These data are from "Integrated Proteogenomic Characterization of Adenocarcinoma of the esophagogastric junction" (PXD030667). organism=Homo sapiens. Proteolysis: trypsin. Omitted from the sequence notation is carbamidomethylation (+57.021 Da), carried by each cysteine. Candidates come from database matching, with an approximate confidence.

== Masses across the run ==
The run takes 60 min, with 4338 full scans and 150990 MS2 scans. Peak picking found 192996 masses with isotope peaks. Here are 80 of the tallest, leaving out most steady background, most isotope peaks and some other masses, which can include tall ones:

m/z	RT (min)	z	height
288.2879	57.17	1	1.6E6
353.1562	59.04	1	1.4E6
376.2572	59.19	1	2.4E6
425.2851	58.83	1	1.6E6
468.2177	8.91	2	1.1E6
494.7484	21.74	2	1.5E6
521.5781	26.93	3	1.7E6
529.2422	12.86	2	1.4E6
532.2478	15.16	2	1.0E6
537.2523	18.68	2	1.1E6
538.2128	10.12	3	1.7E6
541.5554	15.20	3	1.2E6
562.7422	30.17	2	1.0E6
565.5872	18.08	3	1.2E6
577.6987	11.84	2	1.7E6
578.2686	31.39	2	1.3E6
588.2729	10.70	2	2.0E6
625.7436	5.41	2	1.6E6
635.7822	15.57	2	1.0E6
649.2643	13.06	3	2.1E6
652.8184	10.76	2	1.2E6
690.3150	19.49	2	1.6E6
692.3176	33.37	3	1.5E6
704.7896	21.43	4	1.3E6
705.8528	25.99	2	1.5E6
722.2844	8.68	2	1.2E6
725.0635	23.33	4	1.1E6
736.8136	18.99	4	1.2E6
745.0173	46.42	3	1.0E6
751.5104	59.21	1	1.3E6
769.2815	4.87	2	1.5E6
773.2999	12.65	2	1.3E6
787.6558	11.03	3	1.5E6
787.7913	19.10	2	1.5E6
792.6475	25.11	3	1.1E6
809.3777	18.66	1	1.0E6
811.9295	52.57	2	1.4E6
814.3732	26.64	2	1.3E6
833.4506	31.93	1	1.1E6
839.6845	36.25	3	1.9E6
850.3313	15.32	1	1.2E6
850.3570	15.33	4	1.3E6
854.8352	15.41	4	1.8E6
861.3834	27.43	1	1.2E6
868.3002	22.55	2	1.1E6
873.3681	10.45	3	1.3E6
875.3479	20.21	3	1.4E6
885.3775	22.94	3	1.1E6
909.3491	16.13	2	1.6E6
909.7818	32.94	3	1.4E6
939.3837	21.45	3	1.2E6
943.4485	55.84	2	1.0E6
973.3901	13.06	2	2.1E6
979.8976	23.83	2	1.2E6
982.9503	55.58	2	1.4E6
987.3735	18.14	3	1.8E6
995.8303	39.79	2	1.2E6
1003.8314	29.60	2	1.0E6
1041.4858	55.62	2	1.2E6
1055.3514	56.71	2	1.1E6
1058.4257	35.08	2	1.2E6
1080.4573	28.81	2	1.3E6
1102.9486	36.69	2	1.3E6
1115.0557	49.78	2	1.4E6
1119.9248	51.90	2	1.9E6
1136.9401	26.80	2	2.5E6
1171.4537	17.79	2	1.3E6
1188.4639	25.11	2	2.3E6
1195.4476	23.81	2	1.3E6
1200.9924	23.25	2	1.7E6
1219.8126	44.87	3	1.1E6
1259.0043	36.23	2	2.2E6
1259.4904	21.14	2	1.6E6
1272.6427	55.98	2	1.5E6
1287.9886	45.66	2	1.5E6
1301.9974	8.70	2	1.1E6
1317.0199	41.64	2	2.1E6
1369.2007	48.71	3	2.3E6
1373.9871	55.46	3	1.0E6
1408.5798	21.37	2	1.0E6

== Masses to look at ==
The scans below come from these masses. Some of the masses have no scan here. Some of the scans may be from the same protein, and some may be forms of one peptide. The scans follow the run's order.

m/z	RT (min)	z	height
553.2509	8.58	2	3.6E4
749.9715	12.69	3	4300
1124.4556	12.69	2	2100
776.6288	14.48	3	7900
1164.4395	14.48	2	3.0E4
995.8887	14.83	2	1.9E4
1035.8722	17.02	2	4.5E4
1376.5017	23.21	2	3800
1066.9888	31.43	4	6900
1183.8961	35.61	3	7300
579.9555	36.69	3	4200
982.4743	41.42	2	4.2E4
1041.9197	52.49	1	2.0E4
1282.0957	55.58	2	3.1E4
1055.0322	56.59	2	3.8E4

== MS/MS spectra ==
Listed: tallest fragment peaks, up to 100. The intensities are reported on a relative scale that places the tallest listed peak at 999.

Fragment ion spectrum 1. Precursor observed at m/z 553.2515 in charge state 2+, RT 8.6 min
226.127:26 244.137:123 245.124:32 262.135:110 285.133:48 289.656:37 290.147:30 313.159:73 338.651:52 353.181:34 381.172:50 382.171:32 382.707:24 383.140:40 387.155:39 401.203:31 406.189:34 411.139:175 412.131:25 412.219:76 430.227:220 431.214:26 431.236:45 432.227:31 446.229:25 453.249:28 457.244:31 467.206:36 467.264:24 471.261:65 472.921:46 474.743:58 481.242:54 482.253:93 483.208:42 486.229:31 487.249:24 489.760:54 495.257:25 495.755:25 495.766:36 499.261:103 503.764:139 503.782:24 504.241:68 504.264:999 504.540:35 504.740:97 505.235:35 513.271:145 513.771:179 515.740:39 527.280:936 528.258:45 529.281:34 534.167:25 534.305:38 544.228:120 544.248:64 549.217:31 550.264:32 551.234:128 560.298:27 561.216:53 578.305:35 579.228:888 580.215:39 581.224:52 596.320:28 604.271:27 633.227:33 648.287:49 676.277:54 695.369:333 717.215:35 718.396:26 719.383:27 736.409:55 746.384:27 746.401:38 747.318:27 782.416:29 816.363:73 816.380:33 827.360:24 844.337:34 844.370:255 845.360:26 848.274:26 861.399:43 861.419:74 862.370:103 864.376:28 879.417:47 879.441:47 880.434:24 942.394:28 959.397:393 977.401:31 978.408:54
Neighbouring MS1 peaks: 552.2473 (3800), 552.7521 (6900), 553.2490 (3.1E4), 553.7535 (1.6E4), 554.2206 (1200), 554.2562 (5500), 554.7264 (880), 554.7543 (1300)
Annotation:
- b2-H2O, 226.13
- b2, 244.14
- y2, 262.14
- b6-H3PO4++, 289.66
- b3-H3PO4, 313.16
- a3, 383.14
- b3, 411.14
- y4-H2O, 412.22
- y4, 430.23
- b9-H3PO4++, 431.21
- p-H3PO4++, 504.26
- y5, 527.28
- p-H2O++, 544.25
- a5, 551.23
- b5-H2O, 561.22
- b6-H3PO4, 578.31
- b5, 579.23
- a6, 648.29
- b6, 676.28
- y7, 695.37
- b8-H3PO4, 746.40
- b8, 844.37
- b9-H3PO4, 861.42
- y8, 862.37
- b9, 959.40
Call: SRS[Phospho]PAPPADK
Confidence: very strong
Protein: Nuclear receptor corepressor 2 (NCOR2, Q9Y618)

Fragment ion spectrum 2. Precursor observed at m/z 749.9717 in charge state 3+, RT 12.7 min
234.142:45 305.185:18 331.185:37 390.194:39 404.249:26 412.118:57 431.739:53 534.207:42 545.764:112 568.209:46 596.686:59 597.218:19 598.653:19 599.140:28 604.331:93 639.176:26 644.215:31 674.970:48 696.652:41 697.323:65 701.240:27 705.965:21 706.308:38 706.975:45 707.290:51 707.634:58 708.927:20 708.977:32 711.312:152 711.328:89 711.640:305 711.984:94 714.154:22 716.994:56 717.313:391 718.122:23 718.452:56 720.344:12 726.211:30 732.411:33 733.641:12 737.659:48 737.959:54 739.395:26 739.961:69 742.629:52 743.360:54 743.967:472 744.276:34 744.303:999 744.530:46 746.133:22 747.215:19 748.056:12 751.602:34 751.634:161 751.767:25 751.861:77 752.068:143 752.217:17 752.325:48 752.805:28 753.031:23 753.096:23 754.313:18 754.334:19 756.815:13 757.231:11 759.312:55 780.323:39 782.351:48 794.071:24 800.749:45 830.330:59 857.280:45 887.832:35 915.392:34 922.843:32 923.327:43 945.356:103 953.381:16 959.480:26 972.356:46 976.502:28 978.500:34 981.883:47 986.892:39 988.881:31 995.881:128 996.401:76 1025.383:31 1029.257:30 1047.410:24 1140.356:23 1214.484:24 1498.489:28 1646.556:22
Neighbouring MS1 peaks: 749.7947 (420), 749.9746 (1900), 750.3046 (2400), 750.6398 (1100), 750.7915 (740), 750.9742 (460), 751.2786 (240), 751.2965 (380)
Annotation:
- y2, 234.14
- y3, 305.19
- y4, 404.25
- y10++, 545.76
- y6, 604.33
- p-H3PO4+++, 717.31
- y7, 732.41
- p-H2O+++, 743.97
- p-NH3+++, 744.30
- b7-H3PO4, 759.31
- y15++, 830.33
- b7, 857.28
- y16++, 887.83
- b16++, 922.84
- y17++, 945.36
- y9-NH3, 959.48
- b17++, 972.36
- y9, 976.50
- y18-H2O++, 986.89
- y18++, 995.88
- b10-H2O, 1140.36
- b13-H2O, 1498.49
Call: EKTDDTS[Phospho]GEDNDEKEAVASK
Confidence: weak
Not ruled out: EKTDDT[Phospho]SGEDNDEKEAVASK (weak)
Protein: Nuclear receptor corepressor 2 (NCOR2, Q9Y618)

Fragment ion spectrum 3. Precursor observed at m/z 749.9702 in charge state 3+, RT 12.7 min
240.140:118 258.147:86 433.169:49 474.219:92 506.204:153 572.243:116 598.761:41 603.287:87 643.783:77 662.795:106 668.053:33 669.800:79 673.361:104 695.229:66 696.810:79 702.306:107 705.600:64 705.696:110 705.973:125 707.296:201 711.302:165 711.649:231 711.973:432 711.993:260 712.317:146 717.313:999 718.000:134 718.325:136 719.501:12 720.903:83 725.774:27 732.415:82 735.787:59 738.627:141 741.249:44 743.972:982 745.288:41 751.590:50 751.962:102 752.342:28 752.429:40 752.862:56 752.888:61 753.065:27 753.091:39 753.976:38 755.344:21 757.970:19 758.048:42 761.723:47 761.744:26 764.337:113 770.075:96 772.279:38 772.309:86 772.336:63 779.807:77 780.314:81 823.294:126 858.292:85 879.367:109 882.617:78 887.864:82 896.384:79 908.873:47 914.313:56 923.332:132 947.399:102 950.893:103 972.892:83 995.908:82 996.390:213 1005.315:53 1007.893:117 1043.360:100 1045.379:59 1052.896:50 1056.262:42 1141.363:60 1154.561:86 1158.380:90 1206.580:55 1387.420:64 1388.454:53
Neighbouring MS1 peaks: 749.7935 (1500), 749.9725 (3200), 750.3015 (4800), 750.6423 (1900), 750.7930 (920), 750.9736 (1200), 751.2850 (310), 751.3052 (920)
Annotation:
- b2, 258.15
- b4, 474.22
- y11++, 603.29
- p-H3PO4+++, 717.31
- y7, 732.42
- p-H2O+++, 743.97
- y14++, 779.81
- y14++ isotope, 780.31
- y16++, 887.86
- y17-H3PO4++, 896.38
- b8, 914.31
- y18++, 995.91
- b18++, 1007.89
- b9, 1043.36
- b10-NH3, 1141.36
- b10, 1158.38
Call: EKTDDTS[Phospho]GEDNDEKEAVASK
Confidence: moderate
Not ruled out: EKTDDT[Phospho]SGEDNDEKEAVASK (very weak)
Protein: Nuclear receptor corepressor 2 (NCOR2, Q9Y618)

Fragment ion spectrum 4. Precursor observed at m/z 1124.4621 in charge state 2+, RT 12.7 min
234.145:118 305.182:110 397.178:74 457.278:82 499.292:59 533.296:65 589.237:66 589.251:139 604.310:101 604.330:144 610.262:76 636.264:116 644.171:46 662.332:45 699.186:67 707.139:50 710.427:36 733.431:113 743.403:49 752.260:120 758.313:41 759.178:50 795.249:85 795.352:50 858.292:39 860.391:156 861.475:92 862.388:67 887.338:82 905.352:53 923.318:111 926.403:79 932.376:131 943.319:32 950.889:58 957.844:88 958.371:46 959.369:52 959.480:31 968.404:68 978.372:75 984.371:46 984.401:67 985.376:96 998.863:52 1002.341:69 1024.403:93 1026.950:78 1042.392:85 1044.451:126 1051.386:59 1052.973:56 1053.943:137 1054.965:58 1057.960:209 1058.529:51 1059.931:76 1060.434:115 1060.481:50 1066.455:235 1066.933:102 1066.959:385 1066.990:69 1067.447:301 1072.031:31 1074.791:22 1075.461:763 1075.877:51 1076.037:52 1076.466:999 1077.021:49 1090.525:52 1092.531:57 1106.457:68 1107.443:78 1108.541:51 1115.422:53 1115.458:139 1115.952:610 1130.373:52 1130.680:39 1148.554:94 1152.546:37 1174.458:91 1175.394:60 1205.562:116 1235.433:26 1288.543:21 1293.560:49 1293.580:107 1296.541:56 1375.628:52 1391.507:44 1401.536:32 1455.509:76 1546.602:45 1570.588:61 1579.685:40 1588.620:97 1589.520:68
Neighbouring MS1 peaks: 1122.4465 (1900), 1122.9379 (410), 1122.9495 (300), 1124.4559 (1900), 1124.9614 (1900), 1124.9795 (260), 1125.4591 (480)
Annotation:
- y2, 234.15
- y3, 305.18
- y5-H2O, 457.28
- b5, 589.25
- y6, 604.33
- b6-H2O, 752.26
- y8, 861.48
- b15++, 887.34
- y9-NH3, 959.48
- b19-H2O++, 1042.39
- y19++, 1059.93
- y19++ isotope, 1060.43
- p-H3PO4++, 1075.46
- y10, 1090.53
- p-H2O++, 1115.46
- p-NH3++, 1115.95
- b11-H3PO4, 1174.46
- y11, 1205.56
- b14-H3PO4, 1546.60
Call: EKTDDT[Phospho]SGEDNDEKEAVASK
Confidence: weak
Not ruled out: EKT[Phospho]DDTSGEDNDEKEAVASK (very weak); EKTDDTS[Phospho]GEDNDEKEAVASK (very weak)
Protein: Nuclear receptor corepressor 2 (NCOR2, Q9Y618)

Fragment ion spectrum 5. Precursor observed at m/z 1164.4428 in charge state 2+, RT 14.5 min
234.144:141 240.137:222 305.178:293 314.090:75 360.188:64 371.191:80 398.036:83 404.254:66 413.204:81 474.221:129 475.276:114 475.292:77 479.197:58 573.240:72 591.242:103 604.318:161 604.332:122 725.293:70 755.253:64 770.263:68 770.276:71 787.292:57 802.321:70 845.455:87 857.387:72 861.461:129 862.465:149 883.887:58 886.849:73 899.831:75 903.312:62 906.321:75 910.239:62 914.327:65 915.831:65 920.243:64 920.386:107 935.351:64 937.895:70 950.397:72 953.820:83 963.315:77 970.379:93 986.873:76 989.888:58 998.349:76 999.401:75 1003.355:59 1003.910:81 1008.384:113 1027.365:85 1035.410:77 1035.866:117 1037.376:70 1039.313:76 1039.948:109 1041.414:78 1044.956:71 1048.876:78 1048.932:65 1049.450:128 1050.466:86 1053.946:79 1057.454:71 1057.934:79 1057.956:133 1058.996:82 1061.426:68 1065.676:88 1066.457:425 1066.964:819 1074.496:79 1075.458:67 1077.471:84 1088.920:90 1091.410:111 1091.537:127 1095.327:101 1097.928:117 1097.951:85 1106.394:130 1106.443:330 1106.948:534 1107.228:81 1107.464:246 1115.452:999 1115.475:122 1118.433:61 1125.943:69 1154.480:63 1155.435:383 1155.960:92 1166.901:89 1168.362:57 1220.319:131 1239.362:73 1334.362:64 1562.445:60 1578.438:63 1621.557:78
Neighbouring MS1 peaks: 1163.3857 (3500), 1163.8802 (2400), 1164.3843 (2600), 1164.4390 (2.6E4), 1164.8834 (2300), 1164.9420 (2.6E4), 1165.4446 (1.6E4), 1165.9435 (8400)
Annotation:
- y2, 234.14
- b2-H2O, 240.14
- y3, 305.18
- int EAVA, 371.19
- y4, 404.25
- b4, 474.22
- y5, 475.29
- y6, 604.33
- b6, 770.26
- y8, 861.46
- b7-NH3, 920.24
- b16-H2O++, 953.82
- y18-H3PO4++, 986.87
- b17-H2O++, 1003.36
- y18-NH3++, 1027.37
- y18++, 1035.87
- b19++, 1091.41
- p-H3PO4++, 1115.45
- p-H2O++, 1155.44
- b10-H2O, 1220.32
- b11-H2O, 1334.36
- b13-H2O, 1578.44
Call: EKTDDT[Phospho]S[Phospho]GEDNDEKEAVASK
Confidence: strong
Not ruled out: EKT[Phospho]DDTS[Phospho]GEDNDEKEAVASK (very weak)
Protein: Nuclear receptor corepressor 2 (NCOR2, Q9Y618)

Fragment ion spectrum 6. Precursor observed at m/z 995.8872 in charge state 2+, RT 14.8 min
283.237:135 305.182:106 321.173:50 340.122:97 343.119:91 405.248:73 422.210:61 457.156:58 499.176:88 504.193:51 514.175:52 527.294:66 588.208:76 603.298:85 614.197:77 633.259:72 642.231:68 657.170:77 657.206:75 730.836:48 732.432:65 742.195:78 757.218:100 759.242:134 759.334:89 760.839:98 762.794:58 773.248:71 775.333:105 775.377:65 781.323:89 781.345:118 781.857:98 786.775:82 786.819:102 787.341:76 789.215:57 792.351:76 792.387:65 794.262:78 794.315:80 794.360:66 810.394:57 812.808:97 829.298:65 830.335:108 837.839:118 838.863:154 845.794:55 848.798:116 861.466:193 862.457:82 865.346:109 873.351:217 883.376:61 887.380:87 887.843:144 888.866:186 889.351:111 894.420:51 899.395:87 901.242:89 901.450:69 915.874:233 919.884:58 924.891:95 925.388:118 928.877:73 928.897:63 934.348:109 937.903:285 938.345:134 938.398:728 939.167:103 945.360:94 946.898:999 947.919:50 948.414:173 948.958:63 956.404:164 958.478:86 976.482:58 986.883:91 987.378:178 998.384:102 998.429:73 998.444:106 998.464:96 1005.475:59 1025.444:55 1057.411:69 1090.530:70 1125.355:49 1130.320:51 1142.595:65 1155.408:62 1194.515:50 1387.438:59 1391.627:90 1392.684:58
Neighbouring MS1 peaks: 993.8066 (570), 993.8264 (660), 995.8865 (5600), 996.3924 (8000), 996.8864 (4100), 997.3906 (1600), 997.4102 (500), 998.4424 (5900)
Annotation:
- y3, 305.18
- b6, 657.17
- y14-H3PO4++, 730.84
- y7, 732.43
- y15-H3PO4++, 781.35
- b14++, 794.26
- y15++, 830.34
- y16-H3PO4++, 838.86
- y8, 861.47
- y16++, 887.84
- b8, 901.24
- y17++, 945.36
- p-H3PO4++, 946.90
- y9-H2O, 958.48
- y9, 976.48
- p-H2O++, 986.88
- p-NH3++, 987.38
- y10, 1090.53
- b10, 1130.32
- b12, 1387.44
- y13, 1391.63
Call: TDDTS[Phospho]GEDNDEKEAVASK
Confidence: moderate
Not ruled out: TDDT[Phospho]SGEDNDEKEAVASK (very weak)
Protein: Nuclear receptor corepressor 2 (NCOR2, Q9Y618)

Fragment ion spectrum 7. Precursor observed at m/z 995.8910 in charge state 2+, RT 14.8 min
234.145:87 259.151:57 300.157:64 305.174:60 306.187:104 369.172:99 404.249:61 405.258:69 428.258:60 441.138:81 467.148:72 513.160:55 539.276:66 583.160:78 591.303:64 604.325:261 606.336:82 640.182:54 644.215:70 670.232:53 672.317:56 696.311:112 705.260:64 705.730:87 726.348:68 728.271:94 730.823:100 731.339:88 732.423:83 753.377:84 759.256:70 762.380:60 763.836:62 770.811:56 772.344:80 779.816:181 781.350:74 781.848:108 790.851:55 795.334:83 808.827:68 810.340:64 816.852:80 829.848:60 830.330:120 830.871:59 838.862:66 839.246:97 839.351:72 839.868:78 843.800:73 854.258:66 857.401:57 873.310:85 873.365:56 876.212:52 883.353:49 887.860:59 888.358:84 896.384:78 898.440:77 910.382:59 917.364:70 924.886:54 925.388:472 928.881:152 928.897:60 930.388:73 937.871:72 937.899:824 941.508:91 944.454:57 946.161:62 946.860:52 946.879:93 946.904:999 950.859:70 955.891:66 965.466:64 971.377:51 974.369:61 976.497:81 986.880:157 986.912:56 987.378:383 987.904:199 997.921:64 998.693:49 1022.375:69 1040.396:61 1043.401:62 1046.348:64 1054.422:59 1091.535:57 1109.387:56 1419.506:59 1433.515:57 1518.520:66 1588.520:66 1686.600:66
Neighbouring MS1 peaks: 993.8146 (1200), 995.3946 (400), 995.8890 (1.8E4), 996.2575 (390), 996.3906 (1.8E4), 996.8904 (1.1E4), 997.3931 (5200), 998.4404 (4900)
Compared with scan 5, this peptide measures about 337.10 Da lighter. Shared peaks include scan 5's y2, y4 and y6.
Annotation:
- y2, 234.15
- int EAV, 300.16
- y4, 404.25
- y6, 604.33
- y13++, 696.31
- y14-H3PO4++, 730.82
- y7, 732.42
- y14-H2O++, 770.81
- y14++, 779.82
- y15-H3PO4++, 781.35
- y15-H3PO4++ isotope, 781.85
- y15++, 830.33
- y16-H3PO4++, 838.86
- b15++, 843.80
- y16++, 887.86
- y16++ isotope, 888.36
- y17-H3PO4++, 896.38
- p-H3PO4++, 946.90
- y9, 976.50
- p-H2O++, 986.88
- p-NH3++, 987.38
- b15, 1686.60
Call: TDDTS[Phospho]GEDNDEKEAVASK
Confidence: very strong
Protein: Nuclear receptor corepressor 2 (NCOR2, Q9Y618)

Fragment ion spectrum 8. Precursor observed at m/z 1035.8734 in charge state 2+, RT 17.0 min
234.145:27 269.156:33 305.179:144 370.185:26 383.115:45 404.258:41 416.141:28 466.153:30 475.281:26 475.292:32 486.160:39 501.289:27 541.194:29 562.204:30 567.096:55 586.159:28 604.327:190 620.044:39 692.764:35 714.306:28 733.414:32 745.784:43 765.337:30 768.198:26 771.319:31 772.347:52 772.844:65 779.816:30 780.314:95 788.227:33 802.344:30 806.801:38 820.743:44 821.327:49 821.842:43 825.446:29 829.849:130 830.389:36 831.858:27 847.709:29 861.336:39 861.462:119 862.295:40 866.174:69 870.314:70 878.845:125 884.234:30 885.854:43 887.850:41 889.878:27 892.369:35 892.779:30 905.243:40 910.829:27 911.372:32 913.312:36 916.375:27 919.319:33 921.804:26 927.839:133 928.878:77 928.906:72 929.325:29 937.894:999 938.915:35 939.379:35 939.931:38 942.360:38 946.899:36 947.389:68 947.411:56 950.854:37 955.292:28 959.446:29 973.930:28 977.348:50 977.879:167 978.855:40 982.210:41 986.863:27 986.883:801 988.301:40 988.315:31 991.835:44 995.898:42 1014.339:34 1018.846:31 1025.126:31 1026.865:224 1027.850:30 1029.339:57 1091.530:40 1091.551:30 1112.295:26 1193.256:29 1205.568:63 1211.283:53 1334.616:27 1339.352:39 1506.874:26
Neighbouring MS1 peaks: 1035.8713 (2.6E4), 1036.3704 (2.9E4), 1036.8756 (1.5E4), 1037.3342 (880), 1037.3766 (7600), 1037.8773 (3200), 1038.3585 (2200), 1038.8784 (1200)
Relative to scan 7, the neutral mass is about 79.96 Da heavier. Shared peaks include that scan's y2, y4, y6 and y14++. Shifted by that mass, divided by the ion's charge: that scan's y15++ to 870.31, y16++ to 927.84.
Annotation:
- y2, 234.15
- y3, 305.18
- y4, 404.26
- int GEDN, 416.14
- y5, 475.29
- y6, 604.33
- b7-H3PO4, 768.20
- y14-NH3++, 771.32
- y14++, 779.82
- y15-H3PO4++, 821.33
- y8, 861.46
- b7, 866.17
- y15++, 870.31
- y16-H3PO4++, 878.85
- b16++, 919.32
- y16++, 927.84
- p-H3PO4++, 986.88
- p-H2O++, 1026.87
- b10-H3PO4, 1112.30
- b10-NH3, 1193.26
- y11, 1205.57
- y12, 1334.62
Call: TDDT[Phospho]S[Phospho]GEDNDEKEAVASK
Confidence: very strong
Protein: Nuclear receptor corepressor 2 (NCOR2, Q9Y618)

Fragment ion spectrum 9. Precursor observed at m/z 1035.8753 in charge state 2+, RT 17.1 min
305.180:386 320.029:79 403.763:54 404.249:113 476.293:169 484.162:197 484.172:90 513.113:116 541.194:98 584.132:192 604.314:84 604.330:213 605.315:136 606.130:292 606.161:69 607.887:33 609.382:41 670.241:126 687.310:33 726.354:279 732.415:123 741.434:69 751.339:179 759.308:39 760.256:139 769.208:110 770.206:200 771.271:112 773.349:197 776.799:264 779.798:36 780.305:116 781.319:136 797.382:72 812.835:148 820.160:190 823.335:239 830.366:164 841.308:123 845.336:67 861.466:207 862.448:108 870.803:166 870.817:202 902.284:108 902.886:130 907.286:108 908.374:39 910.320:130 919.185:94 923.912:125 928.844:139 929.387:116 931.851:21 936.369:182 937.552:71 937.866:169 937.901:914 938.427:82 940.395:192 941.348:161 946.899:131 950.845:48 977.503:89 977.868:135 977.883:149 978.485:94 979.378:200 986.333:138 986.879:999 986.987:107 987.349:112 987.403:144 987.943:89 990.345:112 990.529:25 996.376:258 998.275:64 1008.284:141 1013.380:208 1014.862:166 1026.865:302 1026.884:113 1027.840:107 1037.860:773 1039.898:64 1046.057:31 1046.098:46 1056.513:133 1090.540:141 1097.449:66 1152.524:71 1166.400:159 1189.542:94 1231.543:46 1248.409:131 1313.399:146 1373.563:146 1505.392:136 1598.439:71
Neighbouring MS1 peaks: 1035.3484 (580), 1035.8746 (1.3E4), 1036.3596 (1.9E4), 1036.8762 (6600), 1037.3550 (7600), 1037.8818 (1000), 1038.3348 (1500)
Annotation:
- y3, 305.18
- y4, 404.25
- b4, 513.11
- y6, 604.33
- y13-H2O++, 687.31
- y7, 732.42
- y8, 861.47
- y17-H2O++, 936.37
- p-H3PO4++, 986.88
- p-H2O++, 1026.87
- y10, 1090.54
Call: T[Phospho]DDTS[Phospho]GEDNDEKEAVASK
Confidence: weak
Not ruled out: TDDT[Phospho]S[Phospho]GEDNDEKEAVASK (very weak); T[Phospho]DDT[Phospho]SGEDNDEKEAVASK (very weak)
Protein: Nuclear receptor corepressor 2 (NCOR2, Q9Y618)

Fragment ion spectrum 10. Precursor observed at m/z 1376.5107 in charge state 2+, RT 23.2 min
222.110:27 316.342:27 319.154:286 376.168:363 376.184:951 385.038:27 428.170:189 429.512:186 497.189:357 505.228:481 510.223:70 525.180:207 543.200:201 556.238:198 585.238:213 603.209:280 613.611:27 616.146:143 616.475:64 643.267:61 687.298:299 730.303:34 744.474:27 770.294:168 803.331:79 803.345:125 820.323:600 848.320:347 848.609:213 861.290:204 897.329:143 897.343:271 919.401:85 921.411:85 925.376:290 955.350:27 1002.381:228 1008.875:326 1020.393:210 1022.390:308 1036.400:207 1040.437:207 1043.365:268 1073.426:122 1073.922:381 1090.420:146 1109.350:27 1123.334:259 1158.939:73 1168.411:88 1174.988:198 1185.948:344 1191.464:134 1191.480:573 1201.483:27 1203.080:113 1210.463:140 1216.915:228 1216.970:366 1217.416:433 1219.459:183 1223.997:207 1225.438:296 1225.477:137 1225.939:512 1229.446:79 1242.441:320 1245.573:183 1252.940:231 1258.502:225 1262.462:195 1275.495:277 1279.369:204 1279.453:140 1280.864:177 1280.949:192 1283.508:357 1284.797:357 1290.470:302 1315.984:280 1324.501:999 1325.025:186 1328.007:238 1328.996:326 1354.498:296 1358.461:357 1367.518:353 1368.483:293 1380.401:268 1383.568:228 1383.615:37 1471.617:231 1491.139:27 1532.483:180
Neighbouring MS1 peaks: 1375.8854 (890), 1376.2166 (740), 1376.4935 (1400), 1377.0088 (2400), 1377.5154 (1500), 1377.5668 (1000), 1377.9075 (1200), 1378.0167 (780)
Annotation:
- y4, 376.18
- y5, 505.23
- b6-H2O, 510.22
- b7, 643.27
- y7-H2O, 687.30
- b8, 730.30
- y8, 820.32
- y9, 919.40
- b11-NH3, 1002.38
- b12, 1090.42
- y22-NH3++, 1168.41
- b13, 1191.48
- y23-NH3++, 1216.92
- y23-NH3++ isotope, 1217.42
- y23++, 1225.44
- y23++ isotope, 1225.94
- y25-NH3++, 1280.95
- y26-NH3++, 1324.50
- p-H2O++, 1367.52
Call: SSGAPQDSDSSATCS[Phospho]ADEVDEAEGGDK
Confidence: moderate
Not ruled out: SSGAPQDSDSSAT[Phospho]CSADEVDEAEGGDK (very weak)
Protein: Nuclear receptor corepressor 2 (NCOR2, Q9Y618)

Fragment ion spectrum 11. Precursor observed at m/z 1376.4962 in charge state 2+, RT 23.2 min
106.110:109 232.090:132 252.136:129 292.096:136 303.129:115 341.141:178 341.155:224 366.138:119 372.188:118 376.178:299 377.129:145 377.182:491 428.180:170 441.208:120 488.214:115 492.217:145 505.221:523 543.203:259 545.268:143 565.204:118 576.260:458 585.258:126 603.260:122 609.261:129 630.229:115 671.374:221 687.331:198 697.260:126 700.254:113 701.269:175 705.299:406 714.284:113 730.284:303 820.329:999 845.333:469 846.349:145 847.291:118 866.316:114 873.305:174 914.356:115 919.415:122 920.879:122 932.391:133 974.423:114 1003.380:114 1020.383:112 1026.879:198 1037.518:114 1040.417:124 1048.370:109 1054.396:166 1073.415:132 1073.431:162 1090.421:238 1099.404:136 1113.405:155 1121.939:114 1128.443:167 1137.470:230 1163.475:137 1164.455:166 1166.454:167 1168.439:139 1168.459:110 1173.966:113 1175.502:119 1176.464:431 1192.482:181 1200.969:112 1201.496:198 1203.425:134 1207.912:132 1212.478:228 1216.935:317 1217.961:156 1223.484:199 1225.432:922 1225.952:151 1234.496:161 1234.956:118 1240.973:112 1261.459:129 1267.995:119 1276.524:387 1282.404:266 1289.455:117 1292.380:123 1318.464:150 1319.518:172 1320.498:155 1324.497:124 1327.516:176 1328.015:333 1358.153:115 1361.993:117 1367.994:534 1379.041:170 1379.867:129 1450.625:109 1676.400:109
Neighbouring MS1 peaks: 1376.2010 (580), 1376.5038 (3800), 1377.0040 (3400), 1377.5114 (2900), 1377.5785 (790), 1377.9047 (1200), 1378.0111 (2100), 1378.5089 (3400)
Annotation:
- b3, 232.09
- b4, 303.13
- int PQD, 341.14
- y4, 376.18
- int SDSS, 377.13
- y5, 505.22
- int PQDSD, 543.20
- y6, 576.26
- int PQDSDS, 630.23
- y13++, 701.27
- y7, 705.30
- b8, 730.28
- y8, 820.33
- b9, 845.33
- b10-H2O, 914.36
- y9, 919.42
- b12-NH3, 1073.42
- b12, 1090.42
- y11, 1163.48
- y23-H3PO4++, 1176.46
- y23-NH3++, 1216.94
- y23++, 1225.43
- y12, 1234.50
- y25++, 1289.46
- y26-NH3++, 1324.50
- p-H3PO4++, 1327.52
- p-H3PO4++ isotope, 1328.02
- p-NH3++, 1367.99
Call: SSGAPQDSDSSATCS[Phospho]ADEVDEAEGGDK
Confidence: weak
Not ruled out: SSGAPQDSDSSAT[Phospho]CSADEVDEAEGGDK (very weak)
Protein: Nuclear receptor corepressor 2 (NCOR2, Q9Y618)

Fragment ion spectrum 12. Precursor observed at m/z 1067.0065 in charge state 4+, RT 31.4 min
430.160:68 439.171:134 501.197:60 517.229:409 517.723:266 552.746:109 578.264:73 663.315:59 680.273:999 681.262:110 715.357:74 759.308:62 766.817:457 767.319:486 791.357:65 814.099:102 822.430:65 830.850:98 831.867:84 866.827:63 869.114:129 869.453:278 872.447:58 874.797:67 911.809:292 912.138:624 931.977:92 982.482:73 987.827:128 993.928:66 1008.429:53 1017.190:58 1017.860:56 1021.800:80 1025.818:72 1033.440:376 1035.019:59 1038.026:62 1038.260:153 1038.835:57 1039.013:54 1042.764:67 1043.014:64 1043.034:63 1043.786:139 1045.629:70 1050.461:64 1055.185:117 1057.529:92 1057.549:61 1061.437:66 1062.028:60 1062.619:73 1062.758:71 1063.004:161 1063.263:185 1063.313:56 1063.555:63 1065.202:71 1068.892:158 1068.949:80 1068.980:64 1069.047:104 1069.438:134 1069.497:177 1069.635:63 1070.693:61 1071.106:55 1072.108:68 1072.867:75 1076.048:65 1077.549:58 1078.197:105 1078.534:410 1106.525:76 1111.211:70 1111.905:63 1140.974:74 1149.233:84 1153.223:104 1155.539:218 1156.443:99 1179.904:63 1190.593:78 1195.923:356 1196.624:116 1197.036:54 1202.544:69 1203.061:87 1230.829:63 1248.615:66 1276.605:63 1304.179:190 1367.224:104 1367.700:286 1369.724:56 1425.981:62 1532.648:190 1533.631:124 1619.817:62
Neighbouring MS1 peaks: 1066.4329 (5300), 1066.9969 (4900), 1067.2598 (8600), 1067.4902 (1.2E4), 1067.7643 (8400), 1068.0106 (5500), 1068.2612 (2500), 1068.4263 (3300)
Annotation:
- y3, 439.17
- y9++, 517.23
- y10++, 552.75
- y6, 680.27
- y14++, 766.82
- y14++ isotope, 767.32
- y15++, 830.85
- b25+++, 869.11
- b25+++ isotope, 869.45
- b26+++, 911.81
- b26+++ isotope, 912.14
- y18++, 1008.43
- y9, 1033.44
- y30+++, 1055.19
- p-NH3++++, 1062.76
- p-NH3++++ isotope, 1063.00
- p-NH3++++ 2nd isotope, 1063.26
- b31+++, 1078.20
- b33+++, 1153.22
- b34+++, 1195.92
- y22++, 1202.54
- b26++, 1367.22
- y14, 1532.65
Call: VHEPPREDAAPTKPAPPAPPPPQNLQPESDAPQQPGSS[Phospho]PR
Confidence: moderate
Not ruled out: VHEPPREDAAPTKPAPPAPPPPQNLQPESDAPQQPGS[Phospho]SPR (very weak)
Protein: Nuclear receptor corepressor 2 (NCOR2, Q9Y618)

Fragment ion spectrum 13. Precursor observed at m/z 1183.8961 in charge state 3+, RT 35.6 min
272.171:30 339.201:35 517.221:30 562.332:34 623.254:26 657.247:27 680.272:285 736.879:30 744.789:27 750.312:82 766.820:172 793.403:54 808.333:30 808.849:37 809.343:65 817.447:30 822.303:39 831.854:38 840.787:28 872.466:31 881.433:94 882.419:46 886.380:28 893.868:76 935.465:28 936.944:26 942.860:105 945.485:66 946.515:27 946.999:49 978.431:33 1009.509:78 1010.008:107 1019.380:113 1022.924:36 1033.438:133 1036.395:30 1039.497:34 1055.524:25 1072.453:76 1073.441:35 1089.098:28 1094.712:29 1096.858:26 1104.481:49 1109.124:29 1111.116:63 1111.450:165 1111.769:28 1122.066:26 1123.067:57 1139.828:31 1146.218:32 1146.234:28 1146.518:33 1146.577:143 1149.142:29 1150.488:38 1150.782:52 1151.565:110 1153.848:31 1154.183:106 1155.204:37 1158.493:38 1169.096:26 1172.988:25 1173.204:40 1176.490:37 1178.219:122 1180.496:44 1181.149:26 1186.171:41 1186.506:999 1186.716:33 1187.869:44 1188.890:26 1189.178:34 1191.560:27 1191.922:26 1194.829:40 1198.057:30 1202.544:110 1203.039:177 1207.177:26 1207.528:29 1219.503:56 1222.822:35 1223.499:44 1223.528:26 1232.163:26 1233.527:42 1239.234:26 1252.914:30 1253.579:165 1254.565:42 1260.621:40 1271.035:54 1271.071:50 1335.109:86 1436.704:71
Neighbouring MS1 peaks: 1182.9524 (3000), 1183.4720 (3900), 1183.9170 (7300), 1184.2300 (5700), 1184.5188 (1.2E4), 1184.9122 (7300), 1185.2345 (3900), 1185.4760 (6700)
Annotation:
- y2, 272.17
- int LQP, 339.20
- y9++, 517.22
- y6, 680.27
- y14++, 766.82
- y7, 808.33
- b9, 881.43
- y9-H3PO4, 935.47
- b19++, 945.49
- b20++, 1009.51
- b20++ isotope, 1010.01
- y9, 1033.44
- y10, 1104.48
- b12, 1146.58
- p-NH3+++, 1178.22
- y22++, 1202.54
- y22++ isotope, 1203.04
- y11, 1219.50
- y25++, 1335.11
Call: EDAAPTKPAPPAPPPPQNLQPESDAPQQPGSS[Phospho]PR
Confidence: moderate
Not ruled out: EDAAPTKPAPPAPPPPQNLQPESDAPQQPGS[Phospho]SPR (very weak)
Protein: Nuclear receptor corepressor 2 (NCOR2, Q9Y618)

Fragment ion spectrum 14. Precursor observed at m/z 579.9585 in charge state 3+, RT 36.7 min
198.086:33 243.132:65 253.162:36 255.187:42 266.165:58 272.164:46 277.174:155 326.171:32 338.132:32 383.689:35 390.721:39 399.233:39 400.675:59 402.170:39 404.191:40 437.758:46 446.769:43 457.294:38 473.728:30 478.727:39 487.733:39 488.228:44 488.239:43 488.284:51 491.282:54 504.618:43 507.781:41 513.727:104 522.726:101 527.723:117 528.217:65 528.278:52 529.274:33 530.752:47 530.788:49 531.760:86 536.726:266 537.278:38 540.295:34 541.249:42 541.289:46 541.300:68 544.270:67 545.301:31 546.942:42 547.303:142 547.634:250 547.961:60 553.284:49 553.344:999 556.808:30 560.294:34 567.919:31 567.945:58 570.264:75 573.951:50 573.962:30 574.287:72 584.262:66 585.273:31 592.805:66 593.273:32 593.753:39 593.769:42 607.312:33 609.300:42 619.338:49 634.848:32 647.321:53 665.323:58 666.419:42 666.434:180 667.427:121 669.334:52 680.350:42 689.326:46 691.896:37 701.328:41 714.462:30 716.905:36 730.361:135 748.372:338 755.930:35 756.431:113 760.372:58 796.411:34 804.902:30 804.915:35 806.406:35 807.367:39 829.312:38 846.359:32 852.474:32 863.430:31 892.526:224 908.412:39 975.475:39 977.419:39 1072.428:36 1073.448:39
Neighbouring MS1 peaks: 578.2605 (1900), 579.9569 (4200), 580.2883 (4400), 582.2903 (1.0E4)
Annotation:
- int EL, 243.13
- y5++, 277.17
- int ELR, 399.23
- y8-H2O++, 437.76
- y8++, 446.77
- b8-H3PO4++, 487.73
- b8-H3PO4++ isotope, 488.24
- y9-H3PO4++, 488.28
- b8-H2O++, 527.72
- b8-NH3++, 528.22
- b4, 528.28
- b8++, 536.73
- y9++, 537.28
- b9-H3PO4++, 544.27
- p-H3PO4+++, 547.30
- p-H3PO4+++ isotope, 547.63
- y5, 553.34
- y10-H3PO4++, 556.81
- p-H2O+++, 573.96
- p-NH3+++, 574.29
- b9-H2O++, 584.26
- b10-H3PO4++, 592.81
- b9++, 593.27
- b5-H2O, 647.32
- y6, 666.43
- b11-H2O++, 689.33
- b6-H3PO4, 748.37
- y13-H3PO4++, 755.93
- y13-NH3++, 796.41
- y13++, 804.92
- b6-NH3, 829.31
- b6, 846.36
- y8, 892.53
- b8, 1072.43
Call: EELRHT[Phospho]PELPLAPR
Confidence: very strong
Protein: Nuclear receptor corepressor 2 (NCOR2, Q9Y618)

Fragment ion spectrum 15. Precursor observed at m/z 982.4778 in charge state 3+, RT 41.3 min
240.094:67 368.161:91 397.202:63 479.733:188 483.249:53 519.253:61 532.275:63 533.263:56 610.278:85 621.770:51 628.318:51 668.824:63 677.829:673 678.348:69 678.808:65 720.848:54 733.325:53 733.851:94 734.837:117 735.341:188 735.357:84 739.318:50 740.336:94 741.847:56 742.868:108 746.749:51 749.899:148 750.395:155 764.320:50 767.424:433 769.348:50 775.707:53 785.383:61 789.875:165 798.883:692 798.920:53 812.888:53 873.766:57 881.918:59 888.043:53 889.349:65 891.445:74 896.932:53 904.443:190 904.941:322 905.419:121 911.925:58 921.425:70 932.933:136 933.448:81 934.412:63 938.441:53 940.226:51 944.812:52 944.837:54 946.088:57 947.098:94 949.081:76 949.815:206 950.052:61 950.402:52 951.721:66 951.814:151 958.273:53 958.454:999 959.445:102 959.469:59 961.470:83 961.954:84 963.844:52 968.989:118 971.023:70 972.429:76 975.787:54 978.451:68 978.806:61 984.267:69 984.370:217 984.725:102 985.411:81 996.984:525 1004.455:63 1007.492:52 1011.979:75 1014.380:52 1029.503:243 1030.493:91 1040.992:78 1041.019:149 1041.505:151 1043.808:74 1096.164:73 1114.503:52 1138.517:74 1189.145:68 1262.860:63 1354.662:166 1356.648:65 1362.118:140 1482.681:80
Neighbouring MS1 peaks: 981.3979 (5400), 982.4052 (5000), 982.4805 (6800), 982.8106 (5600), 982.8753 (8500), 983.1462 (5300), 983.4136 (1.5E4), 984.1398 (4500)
Annotation:
- b2, 240.09
- b3, 368.16
- b5, 610.28
- y13-H2O++, 733.85
- b6, 739.32
- y13++, 742.87
- y7-NH3, 750.40
- y7, 767.42
- y14-NH3++, 798.88
- y16++, 904.44
- y16++ isotope, 904.94
- y8, 934.41
- p-H3PO4+++, 949.82
- y17-H2O++, 959.47
- b19-H3PO4++, 1041.02
- b10, 1138.52
- b24++, 1356.65
Call: [Gln->pyro-Glu]-QQQLEEEAAKPPEPEKPVS[Phospho]PPPIESK
Confidence: strong
Protein: Nuclear receptor corepressor 2 (NCOR2, Q9Y618)

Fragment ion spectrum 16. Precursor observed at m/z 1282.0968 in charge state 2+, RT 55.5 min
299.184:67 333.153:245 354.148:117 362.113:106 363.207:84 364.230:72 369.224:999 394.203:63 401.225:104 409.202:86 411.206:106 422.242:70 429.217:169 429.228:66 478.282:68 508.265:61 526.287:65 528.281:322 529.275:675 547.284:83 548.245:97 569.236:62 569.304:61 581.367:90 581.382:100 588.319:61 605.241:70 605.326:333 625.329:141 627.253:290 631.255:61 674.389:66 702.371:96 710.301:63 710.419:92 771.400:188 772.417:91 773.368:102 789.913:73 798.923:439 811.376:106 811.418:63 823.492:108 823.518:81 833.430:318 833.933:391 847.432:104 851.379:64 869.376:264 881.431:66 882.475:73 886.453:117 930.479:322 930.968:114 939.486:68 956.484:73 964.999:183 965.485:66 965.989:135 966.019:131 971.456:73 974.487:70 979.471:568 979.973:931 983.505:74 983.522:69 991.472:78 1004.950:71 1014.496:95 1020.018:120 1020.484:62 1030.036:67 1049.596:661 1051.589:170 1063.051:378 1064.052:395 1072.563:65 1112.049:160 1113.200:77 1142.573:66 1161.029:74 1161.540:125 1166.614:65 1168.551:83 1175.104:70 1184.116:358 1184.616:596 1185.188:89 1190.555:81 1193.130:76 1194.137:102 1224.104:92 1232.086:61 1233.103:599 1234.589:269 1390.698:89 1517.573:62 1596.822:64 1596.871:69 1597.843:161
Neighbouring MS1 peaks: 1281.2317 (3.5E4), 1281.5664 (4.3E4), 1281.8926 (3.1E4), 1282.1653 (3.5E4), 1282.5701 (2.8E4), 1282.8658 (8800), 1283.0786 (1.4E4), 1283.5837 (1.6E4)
Annotation:
- y3, 369.22
- int PPHTD, 548.25
- y5, 581.38
- b6-H3PO4, 605.33
- b7-H3PO4, 702.37
- y6, 710.42
- y14-H2O++, 789.91
- y14++, 798.92
- y7, 823.49
- y15-H3PO4++, 833.43
- y15-H3PO4++ isotope, 833.93
- b8-H3PO4, 869.38
- y17-H3PO4++, 930.48
- y17++, 979.47
- y17++ isotope, 979.97
- y9, 1049.60
- y20-H3PO4++, 1112.05
- y20++, 1161.03
- y20++ isotope, 1161.54
- p-H3PO4++, 1233.10
- y14, 1596.82
Call: LEPVS[Phospho]PPS[Phospho]PPHTDPELELVPPR
Confidence: strong
Protein: Nuclear receptor corepressor 2 (NCOR2, Q9Y618)

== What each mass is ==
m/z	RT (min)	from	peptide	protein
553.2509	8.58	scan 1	SRS[Phospho]PAPPADK	NCOR2
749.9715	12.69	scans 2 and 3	EKTDDTS[Phospho]GEDNDEKEAVASK (site uncertain)	NCOR2
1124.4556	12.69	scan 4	EKTDDT[Phospho]SGEDNDEKEAVASK (site uncertain)	NCOR2
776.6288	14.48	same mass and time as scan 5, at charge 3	EKTDDT[Phospho]S[Phospho]GEDNDEKEAVASK (site uncertain)	NCOR2
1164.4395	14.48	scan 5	EKTDDT[Phospho]S[Phospho]GEDNDEKEAVASK (site uncertain)	NCOR2
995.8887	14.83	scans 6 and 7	TDDTS[Phospho]GEDNDEKEAVASK	NCOR2
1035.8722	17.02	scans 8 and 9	TDDT[Phospho]S[Phospho]GEDNDEKEAVASK	NCOR2
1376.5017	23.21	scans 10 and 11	SSGAPQDSDSSATCS[Phospho]ADEVDEAEGGDK (site uncertain)	NCOR2
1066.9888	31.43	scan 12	VHEPPREDAAPTKPAPPAPPPPQNLQPESDAPQQPGSS[Phospho]PR (site uncertain)	NCOR2
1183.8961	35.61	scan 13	EDAAPTKPAPPAPPPPQNLQPESDAPQQPGSS[Phospho]PR (site uncertain)	NCOR2
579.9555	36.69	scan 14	EELRHT[Phospho]PELPLAPR	NCOR2
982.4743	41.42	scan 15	[Gln->pyro-Glu]-QQQLEEEAAKPPEPEKPVS[Phospho]PPPIESK	NCOR2
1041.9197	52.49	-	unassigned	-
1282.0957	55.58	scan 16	LEPVS[Phospho]PPS[Phospho]PPHTDPELELVPPR	NCOR2
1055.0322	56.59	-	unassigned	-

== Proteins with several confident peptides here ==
- Scans 1, 2, 3, 4, 5, 6, 7, 8, 9, 10, 11, 12, 13, 14, 15 and 16: 9 peptides of Nuclear receptor corepressor 2 (NCOR2, Q9Y618). These scans cover residues 145-166, 197-222, 548-567, 908-934, 981-1020, 1023-1032 and 1431-1444 of its 2514 residues.